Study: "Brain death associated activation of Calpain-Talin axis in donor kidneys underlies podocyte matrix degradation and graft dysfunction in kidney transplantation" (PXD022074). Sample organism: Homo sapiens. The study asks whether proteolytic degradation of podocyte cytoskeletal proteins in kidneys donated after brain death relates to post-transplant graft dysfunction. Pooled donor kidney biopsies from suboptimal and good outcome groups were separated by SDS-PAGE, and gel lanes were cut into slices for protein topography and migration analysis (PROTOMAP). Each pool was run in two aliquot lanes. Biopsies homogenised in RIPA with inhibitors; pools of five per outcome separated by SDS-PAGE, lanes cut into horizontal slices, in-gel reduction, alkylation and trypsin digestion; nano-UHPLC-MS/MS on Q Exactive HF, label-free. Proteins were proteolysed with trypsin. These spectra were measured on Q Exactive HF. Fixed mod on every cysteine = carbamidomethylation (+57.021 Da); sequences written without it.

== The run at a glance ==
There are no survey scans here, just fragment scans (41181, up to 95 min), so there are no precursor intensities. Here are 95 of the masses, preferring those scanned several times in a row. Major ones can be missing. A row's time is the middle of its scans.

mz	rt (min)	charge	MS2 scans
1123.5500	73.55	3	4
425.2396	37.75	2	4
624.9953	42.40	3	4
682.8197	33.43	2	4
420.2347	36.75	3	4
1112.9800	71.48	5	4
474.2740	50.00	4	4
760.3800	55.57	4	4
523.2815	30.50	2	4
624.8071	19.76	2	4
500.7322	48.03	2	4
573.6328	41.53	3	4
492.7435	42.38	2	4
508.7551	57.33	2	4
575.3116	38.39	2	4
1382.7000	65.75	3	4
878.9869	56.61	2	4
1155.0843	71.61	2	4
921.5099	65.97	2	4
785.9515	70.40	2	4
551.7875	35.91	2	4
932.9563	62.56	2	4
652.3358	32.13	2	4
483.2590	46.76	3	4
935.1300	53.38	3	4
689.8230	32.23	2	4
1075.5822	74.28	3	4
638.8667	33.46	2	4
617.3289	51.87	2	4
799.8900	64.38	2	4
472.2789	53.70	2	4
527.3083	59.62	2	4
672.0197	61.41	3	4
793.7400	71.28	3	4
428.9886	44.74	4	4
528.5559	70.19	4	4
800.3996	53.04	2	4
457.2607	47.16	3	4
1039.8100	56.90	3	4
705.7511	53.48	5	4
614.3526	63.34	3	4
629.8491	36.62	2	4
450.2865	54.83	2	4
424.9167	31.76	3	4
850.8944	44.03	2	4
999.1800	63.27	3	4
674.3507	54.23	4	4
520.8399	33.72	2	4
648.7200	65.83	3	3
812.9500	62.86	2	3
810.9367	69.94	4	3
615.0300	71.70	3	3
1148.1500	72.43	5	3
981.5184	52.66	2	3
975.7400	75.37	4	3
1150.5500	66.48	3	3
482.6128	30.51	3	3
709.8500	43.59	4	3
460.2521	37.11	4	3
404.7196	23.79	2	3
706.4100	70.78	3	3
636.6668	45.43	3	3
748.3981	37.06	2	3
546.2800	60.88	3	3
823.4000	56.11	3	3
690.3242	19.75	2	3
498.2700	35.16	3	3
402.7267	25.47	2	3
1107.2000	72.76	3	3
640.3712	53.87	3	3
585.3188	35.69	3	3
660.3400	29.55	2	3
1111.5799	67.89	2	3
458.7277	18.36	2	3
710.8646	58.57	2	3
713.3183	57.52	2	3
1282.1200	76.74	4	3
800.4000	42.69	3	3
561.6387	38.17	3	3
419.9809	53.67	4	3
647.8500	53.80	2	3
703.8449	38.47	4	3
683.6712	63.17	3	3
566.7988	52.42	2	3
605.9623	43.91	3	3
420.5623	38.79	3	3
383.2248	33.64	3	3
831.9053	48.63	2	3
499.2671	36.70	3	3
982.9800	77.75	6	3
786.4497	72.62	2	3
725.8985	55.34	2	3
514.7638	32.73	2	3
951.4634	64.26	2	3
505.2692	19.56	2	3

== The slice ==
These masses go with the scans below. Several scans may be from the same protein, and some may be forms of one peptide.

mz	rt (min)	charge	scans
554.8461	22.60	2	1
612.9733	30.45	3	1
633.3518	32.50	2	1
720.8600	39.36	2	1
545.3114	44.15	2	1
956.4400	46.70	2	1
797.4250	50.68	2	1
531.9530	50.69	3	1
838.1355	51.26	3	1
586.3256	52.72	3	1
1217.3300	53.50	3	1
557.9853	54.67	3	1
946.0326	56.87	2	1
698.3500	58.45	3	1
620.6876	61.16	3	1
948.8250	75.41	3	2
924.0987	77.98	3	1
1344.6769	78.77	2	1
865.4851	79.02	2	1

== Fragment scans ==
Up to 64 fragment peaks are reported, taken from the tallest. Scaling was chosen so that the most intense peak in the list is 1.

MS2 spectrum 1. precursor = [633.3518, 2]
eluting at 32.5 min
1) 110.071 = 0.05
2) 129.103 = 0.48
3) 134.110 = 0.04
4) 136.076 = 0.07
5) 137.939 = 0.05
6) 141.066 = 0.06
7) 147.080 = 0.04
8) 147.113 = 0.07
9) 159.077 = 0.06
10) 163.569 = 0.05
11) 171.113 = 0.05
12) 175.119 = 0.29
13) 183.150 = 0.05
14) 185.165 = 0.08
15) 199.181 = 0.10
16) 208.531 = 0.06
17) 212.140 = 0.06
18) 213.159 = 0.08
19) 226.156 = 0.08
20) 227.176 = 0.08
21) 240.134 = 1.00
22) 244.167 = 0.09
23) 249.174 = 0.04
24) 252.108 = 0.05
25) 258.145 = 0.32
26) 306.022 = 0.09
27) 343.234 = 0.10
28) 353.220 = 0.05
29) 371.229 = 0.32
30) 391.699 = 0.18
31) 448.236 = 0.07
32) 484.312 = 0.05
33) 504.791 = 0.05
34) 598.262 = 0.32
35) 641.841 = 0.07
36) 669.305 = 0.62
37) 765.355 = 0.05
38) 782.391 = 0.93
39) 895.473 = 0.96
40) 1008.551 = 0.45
Ions assigned: y_1+ +R = 175.12, y_5+ = 598.26, y_6+ +A = 669.31, y_7+ +I = 782.39, y_7++ = 391.70, y_8+ +I = 895.47, y_8++ = 448.24, y_9+ +I = 1008.55, b_2+ +GT = 159.08, b_3+ +V = 258.15, b_4+ +I = 371.23, b_5+ +I = 484.31, y_7-NH3+ = 765.36, b_2-H2O+ = 141.07, b_3-H2O+ = 240.13, b_4-H2O+ = 353.22, a_4+ = 343.23, VI-CO internal = 185.17, II-CO internal = 199.18, VI internal = 213.16, II internal = 227.18, NH internal = 252.11, immonium H = 110.07
Ranking: {"GTVIIIANHGDR": "99%"}
Source protein: UTP--glucose-1-phosphate uridylyltransferase (UGP2, Q16851)

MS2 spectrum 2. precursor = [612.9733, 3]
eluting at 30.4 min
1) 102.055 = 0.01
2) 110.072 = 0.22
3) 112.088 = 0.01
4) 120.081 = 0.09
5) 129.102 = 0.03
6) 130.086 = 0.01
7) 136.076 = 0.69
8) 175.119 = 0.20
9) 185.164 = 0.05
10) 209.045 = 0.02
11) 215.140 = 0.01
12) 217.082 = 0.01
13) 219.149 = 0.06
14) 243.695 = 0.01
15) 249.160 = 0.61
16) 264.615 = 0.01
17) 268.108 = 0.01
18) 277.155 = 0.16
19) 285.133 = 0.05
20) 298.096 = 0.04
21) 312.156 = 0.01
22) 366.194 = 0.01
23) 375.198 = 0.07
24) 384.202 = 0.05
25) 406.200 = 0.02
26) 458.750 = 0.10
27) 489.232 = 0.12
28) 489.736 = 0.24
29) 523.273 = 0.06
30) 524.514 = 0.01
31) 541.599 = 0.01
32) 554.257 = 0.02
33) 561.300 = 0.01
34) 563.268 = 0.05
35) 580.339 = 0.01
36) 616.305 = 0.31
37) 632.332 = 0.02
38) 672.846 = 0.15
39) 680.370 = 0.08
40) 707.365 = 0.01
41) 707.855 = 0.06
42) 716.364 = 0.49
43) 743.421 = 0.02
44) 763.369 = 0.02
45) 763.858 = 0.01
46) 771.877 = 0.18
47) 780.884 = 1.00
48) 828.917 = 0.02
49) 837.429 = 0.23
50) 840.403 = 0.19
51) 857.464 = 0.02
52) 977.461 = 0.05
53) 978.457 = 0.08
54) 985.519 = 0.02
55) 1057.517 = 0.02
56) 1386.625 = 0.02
Ions assigned: y_1+ +R = 175.12, y_3+ +AE = 375.20, y_5+ +KE = 632.33, y_7++ +QR = 458.75, y_8++ +E = 523.27, y_10++ +GE = 616.31, y_11++ +L = 672.85, y_12++ +S = 716.36, y_13++ +E = 780.88, y_14++ +L = 837.43, b_2+ +YL = 277.16, b_3+ +E = 406.20, y_12-H2O++ = 707.37, y_12-NH3++ = 707.86, y_13-H2O++ = 771.88, y_14-NH3++ = 828.92, a_2+ = 249.16, ES internal = 217.08, immonium E = 102.06, immonium R-NH3 = 112.09, immonium Y = 136.08
Ranking: {"YLESLGEEQRKEAER": "99%"}
Source protein: Nucleobindin-1 (NUCB1, Q02818)

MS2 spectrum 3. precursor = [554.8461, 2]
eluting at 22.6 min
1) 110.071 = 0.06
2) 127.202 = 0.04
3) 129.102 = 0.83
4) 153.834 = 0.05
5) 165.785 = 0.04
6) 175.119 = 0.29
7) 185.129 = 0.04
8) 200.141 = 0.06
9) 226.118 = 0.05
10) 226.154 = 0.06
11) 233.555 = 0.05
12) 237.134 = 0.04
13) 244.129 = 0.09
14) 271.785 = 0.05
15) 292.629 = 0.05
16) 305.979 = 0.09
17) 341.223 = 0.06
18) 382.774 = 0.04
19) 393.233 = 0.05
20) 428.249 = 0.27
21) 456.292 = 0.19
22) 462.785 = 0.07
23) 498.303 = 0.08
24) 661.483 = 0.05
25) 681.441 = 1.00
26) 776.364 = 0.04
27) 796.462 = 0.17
Ions assigned: y_1+ +R = 175.12, y_4+ +PAI = 456.29, y_6+ +PK = 681.44, y_6++ = 341.22, y_7+ +D = 796.46, y_8++ +K = 462.79, y_9++ +A = 498.30, b_2+ +LA = 185.13, b_4+ +KD = 428.25, AK internal = 200.14, PK internal = 226.15, KD internal = 244.13
Ranking: {"LAKDPKPAIR": "99%"}
Source protein: Nondiscriminating glutamyl-tRNA synthetase EARS2, mitochondrial (EARS2, Q5JPH6)

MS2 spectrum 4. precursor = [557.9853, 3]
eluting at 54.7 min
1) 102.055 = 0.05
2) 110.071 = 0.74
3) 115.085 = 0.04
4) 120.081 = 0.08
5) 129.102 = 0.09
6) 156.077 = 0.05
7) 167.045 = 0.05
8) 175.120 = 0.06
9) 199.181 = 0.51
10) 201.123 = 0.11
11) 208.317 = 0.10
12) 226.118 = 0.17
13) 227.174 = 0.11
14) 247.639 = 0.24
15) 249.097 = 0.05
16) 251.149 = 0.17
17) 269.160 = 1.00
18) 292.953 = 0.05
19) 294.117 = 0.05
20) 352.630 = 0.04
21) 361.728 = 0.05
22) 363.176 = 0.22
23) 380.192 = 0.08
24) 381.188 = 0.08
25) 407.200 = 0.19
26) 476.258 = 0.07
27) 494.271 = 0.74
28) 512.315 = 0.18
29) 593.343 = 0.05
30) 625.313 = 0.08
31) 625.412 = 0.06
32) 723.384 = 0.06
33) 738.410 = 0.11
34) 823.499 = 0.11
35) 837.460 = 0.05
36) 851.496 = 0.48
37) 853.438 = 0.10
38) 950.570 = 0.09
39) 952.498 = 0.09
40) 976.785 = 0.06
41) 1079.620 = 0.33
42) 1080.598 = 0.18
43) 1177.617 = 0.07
Ions assigned: y_2+ +HL = 269.16, y_4+ +PQ = 494.27, y_4++ = 247.64, y_5+ +V = 593.34, y_12++ = 723.38, b_2+ +LL = 227.17, b_4+ +ER = 512.32, b_5+ +L = 625.41, b_6++ +P = 361.73, b_7+ +E = 851.50, b_8+ +V = 950.57, b_9+ +E = 1079.62, y_2-H2O+ = 251.15, y_3-NH3+ = 380.19, y_4-H2O+ = 476.26, a_2+ = 199.18, a_7+ = 823.50, PQ internal = 226.12, PQH internal = 363.18, immonium E = 102.06, immonium H = 110.07
Ranking: {"LLERLPEVEVPQHL": "99%"}
Source protein: Nucleobindin-1 (NUCB1, Q02818)

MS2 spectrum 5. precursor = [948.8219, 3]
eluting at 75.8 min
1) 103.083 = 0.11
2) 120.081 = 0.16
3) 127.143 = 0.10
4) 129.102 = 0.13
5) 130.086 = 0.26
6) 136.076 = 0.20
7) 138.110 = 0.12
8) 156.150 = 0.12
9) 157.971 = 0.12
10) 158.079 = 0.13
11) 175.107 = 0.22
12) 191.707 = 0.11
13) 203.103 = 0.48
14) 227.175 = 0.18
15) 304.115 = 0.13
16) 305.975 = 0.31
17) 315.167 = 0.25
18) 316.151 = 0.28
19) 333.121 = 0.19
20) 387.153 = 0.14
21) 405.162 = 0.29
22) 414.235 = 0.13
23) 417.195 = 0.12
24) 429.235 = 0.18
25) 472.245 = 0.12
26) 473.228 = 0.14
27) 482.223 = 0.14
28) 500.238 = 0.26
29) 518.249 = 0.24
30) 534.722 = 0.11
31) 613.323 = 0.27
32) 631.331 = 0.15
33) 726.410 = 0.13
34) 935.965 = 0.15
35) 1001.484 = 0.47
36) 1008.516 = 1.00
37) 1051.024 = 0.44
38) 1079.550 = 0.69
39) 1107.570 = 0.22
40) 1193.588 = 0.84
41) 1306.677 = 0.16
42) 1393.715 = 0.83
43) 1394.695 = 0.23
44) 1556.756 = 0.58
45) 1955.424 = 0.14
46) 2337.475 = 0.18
Ions assigned: y_9+ = 1008.52, y_10+ +A = 1079.55, y_11+ +N = 1193.59, y_12+ +L = 1306.68, y_13+ +S = 1393.72, y_14+ +Y = 1556.76, y_17++ +SNL = 935.97, y_18++ +M = 1001.48, y_19++ +V = 1051.02, y_20++ +L = 1107.57, b_2+ +TT = 203.10, b_4+ +SD = 405.16, b_5+ +L = 518.25, b_6+ +L = 631.33, b_4-H2O+ = 387.15, b_5-H2O+ = 500.24, b_6-H2O+ = 613.32, b_7-H2O+ = 726.41, a_2+ = 175.11, LL internal = 227.18, TSD internal = 304.12, SNL internal = 315.17, SDL internal = 316.15, MSN internal = 333.12, TSDL internal = 417.20, SDLL internal = 429.24, immonium Y = 136.08
Ranking: {"TTSDLLLVMSNLYSLNAGSLTMSEKR": "99%"}
Source protein: UTP--glucose-1-phosphate uridylyltransferase (UGP2, Q16851)

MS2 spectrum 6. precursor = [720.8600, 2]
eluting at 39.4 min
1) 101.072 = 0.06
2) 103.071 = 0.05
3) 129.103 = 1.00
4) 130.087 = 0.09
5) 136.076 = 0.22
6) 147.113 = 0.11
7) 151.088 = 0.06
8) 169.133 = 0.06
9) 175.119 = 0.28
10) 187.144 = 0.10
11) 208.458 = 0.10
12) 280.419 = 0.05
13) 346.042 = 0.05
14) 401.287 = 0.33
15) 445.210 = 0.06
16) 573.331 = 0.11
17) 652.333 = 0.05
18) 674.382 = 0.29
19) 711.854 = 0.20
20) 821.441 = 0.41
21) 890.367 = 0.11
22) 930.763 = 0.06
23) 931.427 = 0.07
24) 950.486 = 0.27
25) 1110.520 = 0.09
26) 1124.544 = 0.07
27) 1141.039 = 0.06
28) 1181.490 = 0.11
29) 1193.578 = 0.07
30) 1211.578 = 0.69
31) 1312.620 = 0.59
Ions assigned: y_1+ +R = 175.12, y_3+ +IL = 401.29, y_5+ +GD = 573.33, y_6+ +T = 674.38, y_7+ +F = 821.44, y_8+ +E = 950.49, y_9+ +C = 1110.52, y_10+ +T = 1211.58, y_11+ +T = 1312.62, y_10-H2O+ = 1193.58, precursor-H2O++ = 711.85
Ranking: {"KTTCEFTGDILR": "99%"}
Source protein: V-type proton ATPase subunit B, kidney isoform (ATP6V1B1, P15313)

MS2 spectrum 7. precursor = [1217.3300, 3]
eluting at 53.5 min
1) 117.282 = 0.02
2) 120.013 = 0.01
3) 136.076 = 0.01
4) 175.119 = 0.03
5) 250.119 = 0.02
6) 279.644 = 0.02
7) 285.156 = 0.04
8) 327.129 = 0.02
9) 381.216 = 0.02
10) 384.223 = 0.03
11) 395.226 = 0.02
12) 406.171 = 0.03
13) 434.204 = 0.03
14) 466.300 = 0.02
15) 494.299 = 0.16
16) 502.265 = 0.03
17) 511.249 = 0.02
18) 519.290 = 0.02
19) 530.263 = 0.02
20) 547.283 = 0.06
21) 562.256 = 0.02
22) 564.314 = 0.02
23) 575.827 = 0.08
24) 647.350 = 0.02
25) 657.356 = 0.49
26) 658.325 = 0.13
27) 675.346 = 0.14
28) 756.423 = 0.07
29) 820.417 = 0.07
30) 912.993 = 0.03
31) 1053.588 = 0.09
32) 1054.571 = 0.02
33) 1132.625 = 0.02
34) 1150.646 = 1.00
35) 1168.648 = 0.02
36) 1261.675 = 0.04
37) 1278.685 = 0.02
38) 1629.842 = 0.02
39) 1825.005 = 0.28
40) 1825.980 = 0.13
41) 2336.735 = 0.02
Ions assigned: none made
Ranking: not identified

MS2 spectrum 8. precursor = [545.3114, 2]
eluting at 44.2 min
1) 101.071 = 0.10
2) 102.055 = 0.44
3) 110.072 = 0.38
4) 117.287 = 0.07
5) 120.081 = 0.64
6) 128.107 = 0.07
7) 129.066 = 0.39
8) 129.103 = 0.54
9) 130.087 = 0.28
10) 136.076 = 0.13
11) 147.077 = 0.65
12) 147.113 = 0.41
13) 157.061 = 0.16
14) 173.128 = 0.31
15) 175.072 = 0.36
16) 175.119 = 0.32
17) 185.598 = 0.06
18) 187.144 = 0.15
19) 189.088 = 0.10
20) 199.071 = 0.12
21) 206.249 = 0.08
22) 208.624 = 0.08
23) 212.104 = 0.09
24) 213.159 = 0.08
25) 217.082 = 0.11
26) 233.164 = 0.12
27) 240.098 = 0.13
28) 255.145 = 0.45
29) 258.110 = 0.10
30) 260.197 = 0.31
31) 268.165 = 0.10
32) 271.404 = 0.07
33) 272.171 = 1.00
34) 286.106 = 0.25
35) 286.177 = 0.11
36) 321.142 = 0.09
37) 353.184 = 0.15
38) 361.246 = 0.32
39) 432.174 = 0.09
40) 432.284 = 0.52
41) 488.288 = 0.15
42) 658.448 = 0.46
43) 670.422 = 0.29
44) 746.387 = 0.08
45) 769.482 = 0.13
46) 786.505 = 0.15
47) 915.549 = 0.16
Ions assigned: y_1+ +K = 147.11, y_2+ +L = 260.20, y_3+ +T = 361.25, y_4+ +A = 432.28, y_6+ +IL = 658.45, y_7+ +Q = 786.51, y_8+ +E = 915.55, b_2+ +SS = 175.07, b_4+ +EQ = 432.17, y_1-H2O+ = 129.10, y_1-NH3+ = 130.09, y_7-NH3+ = 769.48, b_2-H2O+ = 157.06, b_3-H2O+ = 286.11, a_2+ = 147.08, LAT-H2O internal = 268.17, LAT internal = 286.18, immonium Q = 101.07, immonium E = 102.06
Ranking: {"SSEQILATLK": "99%"}
Source protein: Pre-mRNA-processing factor 19 (PRPF19, Q9UMS4)

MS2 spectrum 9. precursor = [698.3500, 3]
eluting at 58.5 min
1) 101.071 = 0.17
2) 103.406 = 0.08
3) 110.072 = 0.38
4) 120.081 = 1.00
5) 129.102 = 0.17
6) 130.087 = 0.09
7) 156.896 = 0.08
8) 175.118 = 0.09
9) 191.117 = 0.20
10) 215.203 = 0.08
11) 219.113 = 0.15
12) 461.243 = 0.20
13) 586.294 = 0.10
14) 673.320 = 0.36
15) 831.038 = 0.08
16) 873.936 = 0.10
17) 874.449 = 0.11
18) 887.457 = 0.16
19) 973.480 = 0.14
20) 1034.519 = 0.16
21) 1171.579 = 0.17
Ions assigned: y_1+ +R = 175.12, y_4+ +GTQ = 461.24, y_6+ +PD = 673.32, y_8+ +TL = 887.46, y_9+ +F = 1034.52, y_10+ +H = 1171.58, y_10++ = 586.29, y_15++ = 873.94, y_17++ +AQ = 973.48, b_2+ +FA = 219.11, a_2+ = 191.12, immonium Q = 101.07, immonium H = 110.07, immonium F = 120.08
Ranking: {"FAQYAEIVHFTLPDGTQR": "99%"}
Source protein: V-type proton ATPase subunit B, kidney isoform (ATP6V1B1, P15313)

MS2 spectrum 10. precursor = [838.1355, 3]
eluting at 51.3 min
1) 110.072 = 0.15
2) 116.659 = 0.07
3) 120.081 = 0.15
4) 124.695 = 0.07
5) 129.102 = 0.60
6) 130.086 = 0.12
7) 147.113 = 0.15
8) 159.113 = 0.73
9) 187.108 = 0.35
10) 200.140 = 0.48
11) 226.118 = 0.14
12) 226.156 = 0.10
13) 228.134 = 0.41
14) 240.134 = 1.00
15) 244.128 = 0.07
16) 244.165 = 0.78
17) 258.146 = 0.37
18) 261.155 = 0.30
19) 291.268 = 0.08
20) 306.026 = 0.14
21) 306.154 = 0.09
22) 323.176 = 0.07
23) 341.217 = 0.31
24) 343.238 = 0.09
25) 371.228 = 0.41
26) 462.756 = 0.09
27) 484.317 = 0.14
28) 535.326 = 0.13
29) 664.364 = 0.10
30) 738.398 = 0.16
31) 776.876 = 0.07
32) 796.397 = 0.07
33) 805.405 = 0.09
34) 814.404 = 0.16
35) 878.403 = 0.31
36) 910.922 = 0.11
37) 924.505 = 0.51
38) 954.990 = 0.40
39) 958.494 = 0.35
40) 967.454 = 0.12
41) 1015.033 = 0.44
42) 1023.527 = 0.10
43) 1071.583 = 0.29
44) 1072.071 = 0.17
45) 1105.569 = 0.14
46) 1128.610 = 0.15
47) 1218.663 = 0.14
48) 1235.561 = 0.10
Compared with scan 1, this peptide measures about 1246.70 Da heavier. The peaks in common include scan 1's b_3+, b_4+ and b_5+. Shifted by that mass, divided by the ion's charge: scan 1's y_7++ to 1015.03 (y_19++ here), y_8++ to 1071.58 (y_20++ here).
Ions assigned: y_1+ +K = 147.11, y_2+ +N = 261.16, y_9+ = 924.51, y_9++ = 462.76, y_18++ = 958.49, y_19++ +I = 1015.03, y_20++ +I = 1071.58, b_3+ +GTV = 258.15, b_4+ +I = 371.23, b_5+ +I = 484.32, b_14++ = 738.40, y_1-H2O+ = 129.10, y_1-NH3+ = 130.09, y_2-NH3+ = 244.13, b_3-H2O+ = 240.13, PGA internal = 226.12, GAV internal = 228.13, GAVL internal = 341.22, PPGAVL internal = 535.33, immonium H = 110.07
Ranking: {"GTVIIIANHGDRIDIPPGAVLENK": "90%"}
Source protein: UTP--glucose-1-phosphate uridylyltransferase (UGP2, Q16851)

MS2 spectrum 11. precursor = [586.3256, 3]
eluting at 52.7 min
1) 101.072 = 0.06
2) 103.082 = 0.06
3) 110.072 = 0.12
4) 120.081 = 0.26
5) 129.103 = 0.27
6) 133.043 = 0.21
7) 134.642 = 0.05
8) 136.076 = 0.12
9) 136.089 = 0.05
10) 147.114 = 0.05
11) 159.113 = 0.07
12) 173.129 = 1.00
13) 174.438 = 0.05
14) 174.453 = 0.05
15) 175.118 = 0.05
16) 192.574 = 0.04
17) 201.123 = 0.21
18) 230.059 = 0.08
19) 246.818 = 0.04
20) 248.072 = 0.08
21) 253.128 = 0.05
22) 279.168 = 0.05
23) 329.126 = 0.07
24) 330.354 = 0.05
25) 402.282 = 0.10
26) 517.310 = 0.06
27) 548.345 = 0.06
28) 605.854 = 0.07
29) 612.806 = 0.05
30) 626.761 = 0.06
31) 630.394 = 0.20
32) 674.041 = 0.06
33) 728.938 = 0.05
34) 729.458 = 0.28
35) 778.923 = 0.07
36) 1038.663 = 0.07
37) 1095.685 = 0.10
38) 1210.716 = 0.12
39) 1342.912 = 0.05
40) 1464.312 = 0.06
Ions assigned: y_1+ +K = 147.11, y_3+ +RV = 402.28, y_4+ +D = 517.31, y_5+ +L = 630.39, y_6+ +V = 729.46, y_9+ +PLV = 1038.66, y_10+ +G = 1095.69, y_10++ = 548.35, y_11+ +N(deam) = 1210.72, y_11++ = 605.85, y_14++ +CSV = 778.92, b_2+ +TV = 201.12, y_1-H2O+ = 129.10, a_2+ = 173.13, immonium C(cam) = 133.04
Ranking: {"TVCSVN(deam)GPLVVLDRVK": "90%"}
Source protein: V-type proton ATPase subunit B, kidney isoform (ATP6V1B1, P15313)

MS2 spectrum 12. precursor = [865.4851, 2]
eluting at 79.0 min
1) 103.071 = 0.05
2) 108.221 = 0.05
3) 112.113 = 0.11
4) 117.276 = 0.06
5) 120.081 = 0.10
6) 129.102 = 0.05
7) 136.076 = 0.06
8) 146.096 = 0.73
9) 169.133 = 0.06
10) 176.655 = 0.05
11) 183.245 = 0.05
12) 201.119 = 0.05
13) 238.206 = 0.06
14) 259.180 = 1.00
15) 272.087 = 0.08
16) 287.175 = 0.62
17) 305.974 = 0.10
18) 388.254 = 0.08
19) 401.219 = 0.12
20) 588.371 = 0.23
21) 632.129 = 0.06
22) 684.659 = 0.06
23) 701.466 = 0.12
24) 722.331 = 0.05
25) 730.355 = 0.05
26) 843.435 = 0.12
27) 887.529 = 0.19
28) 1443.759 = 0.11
Ions assigned: y_4+ = 388.25, y_6+ +SL = 588.37, y_7+ +I = 701.47, y_8+ +W = 887.53, b_2+ +(+26)-IF = 287.18, b_3+ +N = 401.22, b_6+ +TNN = 730.36, b_7+ +L = 843.44, y_1-H2O+ = 129.10, a_1+ = 112.11, a_2+ = 259.18, immonium F = 120.08
Ranking: {"(+26)-IFNTNNLWISLAAVK": "90%"}
Source protein: UTP--glucose-1-phosphate uridylyltransferase (UGP2, Q16851)

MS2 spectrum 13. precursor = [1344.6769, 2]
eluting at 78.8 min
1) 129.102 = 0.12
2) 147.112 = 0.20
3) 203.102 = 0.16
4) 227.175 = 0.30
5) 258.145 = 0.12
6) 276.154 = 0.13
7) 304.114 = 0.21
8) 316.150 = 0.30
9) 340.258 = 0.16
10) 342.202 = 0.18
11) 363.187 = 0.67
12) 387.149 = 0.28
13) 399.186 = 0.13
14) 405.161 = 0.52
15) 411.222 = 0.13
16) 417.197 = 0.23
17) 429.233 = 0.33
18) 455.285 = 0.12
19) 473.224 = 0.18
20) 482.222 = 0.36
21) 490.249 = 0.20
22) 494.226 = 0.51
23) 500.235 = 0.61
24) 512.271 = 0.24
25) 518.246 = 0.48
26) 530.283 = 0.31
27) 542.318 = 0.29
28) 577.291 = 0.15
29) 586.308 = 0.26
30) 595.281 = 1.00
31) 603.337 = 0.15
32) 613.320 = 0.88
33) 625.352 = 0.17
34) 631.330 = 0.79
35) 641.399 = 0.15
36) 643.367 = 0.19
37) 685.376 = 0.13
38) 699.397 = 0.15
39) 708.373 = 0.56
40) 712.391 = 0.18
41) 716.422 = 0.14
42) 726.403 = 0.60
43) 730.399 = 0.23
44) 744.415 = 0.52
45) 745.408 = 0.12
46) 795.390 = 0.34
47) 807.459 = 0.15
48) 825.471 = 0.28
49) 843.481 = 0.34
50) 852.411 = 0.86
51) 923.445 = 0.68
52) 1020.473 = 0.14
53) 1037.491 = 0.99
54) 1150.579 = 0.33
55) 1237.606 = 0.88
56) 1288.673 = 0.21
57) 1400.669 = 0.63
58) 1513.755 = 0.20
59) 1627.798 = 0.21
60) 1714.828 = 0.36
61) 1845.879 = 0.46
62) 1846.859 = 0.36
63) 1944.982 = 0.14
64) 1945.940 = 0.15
Against scan 5, the neutral mass is about 156.10 Da lighter. Shared peaks include scan 5's b_2+, b_4+, b_5+ and b_6+. Shifted by that mass: that scan's y_9+ to 852.41 (y_8+ here), y_10+ to 923.45 (y_9+ here), y_11+ to 1037.49 (y_10+ here), y_12+ to 1150.58 (y_11+ here), y_13+ to 1237.61 (y_12+ here).
Ions assigned: y_1+ +K = 147.11, y_2+ +E = 276.15, y_3+ +S = 363.19, y_4+ +M = 494.23, y_5+ +T = 595.28, y_7+ +SL = 795.39, y_8+ +G = 852.41, y_9+ +A = 923.45, y_10+ +N = 1037.49, y_11+ +L = 1150.58, y_12+ +S = 1237.61, y_13+ +Y = 1400.67, y_14+ +L = 1513.76, y_15+ +N = 1627.80, y_16+ +S = 1714.83, y_17+ +M = 1845.88, b_2+ +TT = 203.10, b_4+ +SD = 405.16, b_5+ +L = 518.25, b_6+ +L = 631.33, b_7+ +L = 744.42, b_8+ +V = 843.48, b_12+ = 1288.67, y_1-H2O+ = 129.10, y_2-H2O+ = 258.15, y_10-NH3+ = 1020.47, b_4-H2O+ = 387.15, b_5-H2O+ = 500.24, b_6-H2O+ = 613.32, b_7-H2O+ = 726.40, b_8-H2O+ = 825.47, a_5+ = 490.25, a_6+ = 603.34, a_7+ = 716.42, LL internal = 227.18, TSD internal = 304.11, SDL internal = 316.15, LLL internal = 340.26, DLL internal = 342.20, TSDL internal = 417.20, SDLL internal = 429.23, DLLL internal = 455.29
Ranking: {"TTSDLLLVMSNLYSLNAGSLTMSEK": "99%"}
Source protein: UTP--glucose-1-phosphate uridylyltransferase (UGP2, Q16851)

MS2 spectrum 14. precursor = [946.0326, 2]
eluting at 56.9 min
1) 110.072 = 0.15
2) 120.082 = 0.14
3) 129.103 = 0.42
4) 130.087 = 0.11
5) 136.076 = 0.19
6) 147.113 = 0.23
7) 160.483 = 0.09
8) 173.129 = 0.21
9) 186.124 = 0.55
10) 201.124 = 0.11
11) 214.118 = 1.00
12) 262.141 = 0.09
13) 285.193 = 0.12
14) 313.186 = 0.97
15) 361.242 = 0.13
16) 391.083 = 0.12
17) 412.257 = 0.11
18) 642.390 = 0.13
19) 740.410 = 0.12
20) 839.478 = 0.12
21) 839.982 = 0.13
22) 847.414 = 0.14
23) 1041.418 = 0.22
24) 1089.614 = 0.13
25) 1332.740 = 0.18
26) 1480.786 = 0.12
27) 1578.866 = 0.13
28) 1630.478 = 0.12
Ions assigned: y_1+ +K = 147.11, y_3+ +TL = 361.24, y_10+ = 1089.61, y_12+ +DK = 1332.74, y_13++ +F = 740.41, y_14+ +V = 1578.87, y_15++ +V = 839.48, b_2+ +NV = 214.12, b_3+ +V = 313.19, b_4+ +V = 412.26, y_1-H2O+ = 129.10, y_1-NH3+ = 130.09, a_2+ = 186.12, a_3+ = 285.19, immonium F = 120.08, y_15++ M+1 = 839.98
Ranking: {"NVVVFDKSSEQILATLK": "90%"}
Source protein: Pre-mRNA-processing factor 19 (PRPF19, Q9UMS4)

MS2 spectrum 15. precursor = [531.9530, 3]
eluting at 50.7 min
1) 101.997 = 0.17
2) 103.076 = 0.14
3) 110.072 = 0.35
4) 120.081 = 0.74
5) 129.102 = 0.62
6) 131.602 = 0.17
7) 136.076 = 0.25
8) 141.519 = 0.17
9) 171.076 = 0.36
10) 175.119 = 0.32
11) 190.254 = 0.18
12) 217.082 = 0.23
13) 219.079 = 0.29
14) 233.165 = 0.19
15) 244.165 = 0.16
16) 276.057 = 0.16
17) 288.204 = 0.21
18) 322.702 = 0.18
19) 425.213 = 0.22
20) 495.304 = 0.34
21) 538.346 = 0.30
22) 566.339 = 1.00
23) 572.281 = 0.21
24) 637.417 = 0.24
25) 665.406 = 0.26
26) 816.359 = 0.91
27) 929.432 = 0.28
Ions assigned: y_1+ +R = 175.12, y_3+ +YS = 425.21, y_4+ +F = 572.28, y_6+ +DE = 816.36, y_7+ +I = 929.43, b_4+ = 495.30, b_5+ +A = 566.34, b_6+ +V = 665.41, a_5+ = 538.35, a_6+ = 637.42, immonium F = 120.08, immonium Y = 136.08
Ranking: {"RIPQAVIDEFYSR": "99%"}
Source protein: V-type proton ATPase subunit B, kidney isoform (ATP6V1B1, P15313)

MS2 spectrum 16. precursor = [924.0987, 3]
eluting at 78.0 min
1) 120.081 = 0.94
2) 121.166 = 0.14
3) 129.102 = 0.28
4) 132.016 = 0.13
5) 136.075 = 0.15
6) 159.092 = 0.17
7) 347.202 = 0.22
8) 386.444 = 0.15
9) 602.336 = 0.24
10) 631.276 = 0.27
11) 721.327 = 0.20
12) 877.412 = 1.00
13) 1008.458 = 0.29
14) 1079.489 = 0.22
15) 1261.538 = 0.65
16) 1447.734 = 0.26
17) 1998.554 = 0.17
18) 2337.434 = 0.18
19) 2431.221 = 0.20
Ions assigned: y_3+ +TAR = 347.20, y_6+ +NME = 721.33, y_8+ +GV = 877.41, y_9+ +M = 1008.46, y_10+ +A = 1079.49, b_11+ = 1261.54, b_11++ = 631.28, immonium F = 120.08, immonium Y = 136.08
Ranking: {"AVLDYHDDNFAIVFAAMGVNMETAR": "90%"}
Source protein: V-type proton ATPase subunit B, kidney isoform (ATP6V1B1, P15313)

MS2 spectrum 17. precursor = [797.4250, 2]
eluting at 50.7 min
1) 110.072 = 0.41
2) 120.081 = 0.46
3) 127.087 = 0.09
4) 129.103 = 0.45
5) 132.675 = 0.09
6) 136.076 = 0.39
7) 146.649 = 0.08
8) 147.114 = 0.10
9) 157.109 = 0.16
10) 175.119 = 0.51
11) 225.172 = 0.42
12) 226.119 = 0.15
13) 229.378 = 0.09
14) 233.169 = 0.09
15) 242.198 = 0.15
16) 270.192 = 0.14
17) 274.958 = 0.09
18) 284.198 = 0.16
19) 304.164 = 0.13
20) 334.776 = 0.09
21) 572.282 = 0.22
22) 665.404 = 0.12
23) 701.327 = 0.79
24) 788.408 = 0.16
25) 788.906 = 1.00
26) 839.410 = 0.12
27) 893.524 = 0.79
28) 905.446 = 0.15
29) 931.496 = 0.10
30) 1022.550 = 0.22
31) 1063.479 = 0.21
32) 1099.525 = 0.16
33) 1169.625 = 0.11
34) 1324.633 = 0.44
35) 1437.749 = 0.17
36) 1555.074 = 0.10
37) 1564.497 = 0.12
Same neutral mass as scan 15, at another charge and at about the same time. Recurring here: scan 15's b_6+, y_1+ and y_4+.
Ions assigned: y_1+ +R = 175.12, y_4+ +FYS = 572.28, y_5+ +E = 701.33, y_9+ = 1099.53, y_11+ +PQ = 1324.63, y_12+ +I = 1437.75, b_2+ +RI = 270.19, b_6+ = 665.40, b_8+ +ID = 893.52, b_9+ +E = 1022.55, b_10+ +F = 1169.63, y_1-H2O+ = 157.11, a_2+ = 242.20, precursor-H2O++ = 788.41, precursor-NH3++ = 788.91, PQ internal = 226.12, AVI internal = 284.20, immonium F = 120.08, immonium Y = 136.08
Ranking: {"RIPQAVIDEFYSR": "99%"}
Source protein: V-type proton ATPase subunit B, kidney isoform (ATP6V1B1, P15313)

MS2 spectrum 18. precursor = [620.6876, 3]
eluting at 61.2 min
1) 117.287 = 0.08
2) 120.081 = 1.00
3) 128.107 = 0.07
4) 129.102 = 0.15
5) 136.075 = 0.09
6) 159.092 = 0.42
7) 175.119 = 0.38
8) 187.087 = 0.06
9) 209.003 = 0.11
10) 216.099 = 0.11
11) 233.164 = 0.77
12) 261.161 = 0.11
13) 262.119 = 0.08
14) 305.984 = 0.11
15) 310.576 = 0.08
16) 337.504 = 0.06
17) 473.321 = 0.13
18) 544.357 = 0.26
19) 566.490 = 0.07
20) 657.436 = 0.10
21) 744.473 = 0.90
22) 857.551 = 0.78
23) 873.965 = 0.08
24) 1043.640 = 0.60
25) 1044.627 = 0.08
Ions assigned: y_1+ +R = 175.12, y_4+ +AVK = 473.32, y_5+ +A = 544.36, y_6+ +L = 657.44, y_7+ +S = 744.47, y_8+ +I = 857.55, y_9+ +W = 1043.64, b_2+ +IF = 261.16, a_2+ = 233.16, NT internal = 216.10, FN internal = 262.12, immonium F = 120.08, immonium W = 159.09
Ranking: {"IFNTNNLWISLAAVKR": "99%"}
Source protein: UTP--glucose-1-phosphate uridylyltransferase (UGP2, Q16851)

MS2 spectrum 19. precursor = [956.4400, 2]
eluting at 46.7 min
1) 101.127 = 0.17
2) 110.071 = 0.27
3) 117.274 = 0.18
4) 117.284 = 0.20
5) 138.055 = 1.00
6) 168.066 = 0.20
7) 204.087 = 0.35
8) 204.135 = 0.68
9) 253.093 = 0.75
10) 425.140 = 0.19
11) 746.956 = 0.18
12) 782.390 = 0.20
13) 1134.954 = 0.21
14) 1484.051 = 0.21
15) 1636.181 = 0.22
Ions assigned: y_2+ +GK = 204.14, y_7+ = 782.39, b_2+ +DH = 253.09, b_4+ +GD = 425.14, immonium H = 110.07
Ranking: {"DHGDVSNQLYACYAIGK as its M+1 isotope": "85%"}
Source protein: V-type proton ATPase subunit B, kidney isoform (ATP6V1B1, P15313)

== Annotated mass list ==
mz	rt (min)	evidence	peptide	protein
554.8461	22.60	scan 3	LAKDPKPAIR	EARS2
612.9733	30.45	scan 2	YLESLGEEQRKEAER	NUCB1
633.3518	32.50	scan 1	GTVIIIANHGDR	UGP2
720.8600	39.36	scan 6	KTTCEFTGDILR	ATP6V1B1
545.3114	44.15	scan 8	SSEQILATLK	PRPF19
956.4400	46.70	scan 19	DHGDVSNQLYACYAIGK as its M+1 isotope	ATP6V1B1
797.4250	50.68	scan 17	RIPQAVIDEFYSR	ATP6V1B1
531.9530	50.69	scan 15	RIPQAVIDEFYSR	ATP6V1B1
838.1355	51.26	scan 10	GTVIIIANHGDRIDIPPGAVLENK	UGP2
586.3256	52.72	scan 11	TVCSVN(deam)GPLVVLDRVK	ATP6V1B1
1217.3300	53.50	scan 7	unassigned	-
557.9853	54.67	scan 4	LLERLPEVEVPQHL	NUCB1
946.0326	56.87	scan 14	NVVVFDKSSEQILATLK	PRPF19
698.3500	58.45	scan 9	FAQYAEIVHFTLPDGTQR	ATP6V1B1
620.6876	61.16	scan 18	IFNTNNLWISLAAVKR	UGP2
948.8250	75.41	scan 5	TTSDLLLVMSNLYSLNAGSLTMSEKR	UGP2
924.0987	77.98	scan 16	AVLDYHDDNFAIVFAAMGVNMETAR	ATP6V1B1
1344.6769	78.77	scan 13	TTSDLLLVMSNLYSLNAGSLTMSEK	UGP2
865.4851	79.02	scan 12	(+26)-IFNTNNLWISLAAVK	UGP2

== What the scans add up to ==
- Scans 1, 5, 10, 12, 13 and 18: 6 peptides of UTP--glucose-1-phosphate uridylyltransferase (UGP2, Q16851). These scans cover residues 326-341, 397-422 and 474-497 of its 508 residues.
- Scans 2 and 4: 2 peptides of Nucleobindin-1 (NUCB1, Q02818). These scans cover residues 190-204 and 448-461 of its 461 residues.
- Scans 6, 9, 11, 15, 16, 17 and 19: 6 peptides of V-type proton ATPase subunit B, kidney isoform (ATP6V1B1, P15313). These scans cover residues 43-76, 103-114, 212-236, 408-424 and 488-500 of its 513 residues.
- Scans 8 and 14: 2 peptides of Pre-mRNA-processing factor 19 (PRPF19, Q9UMS4). These scans cover residues 245-261 of its 504 residues.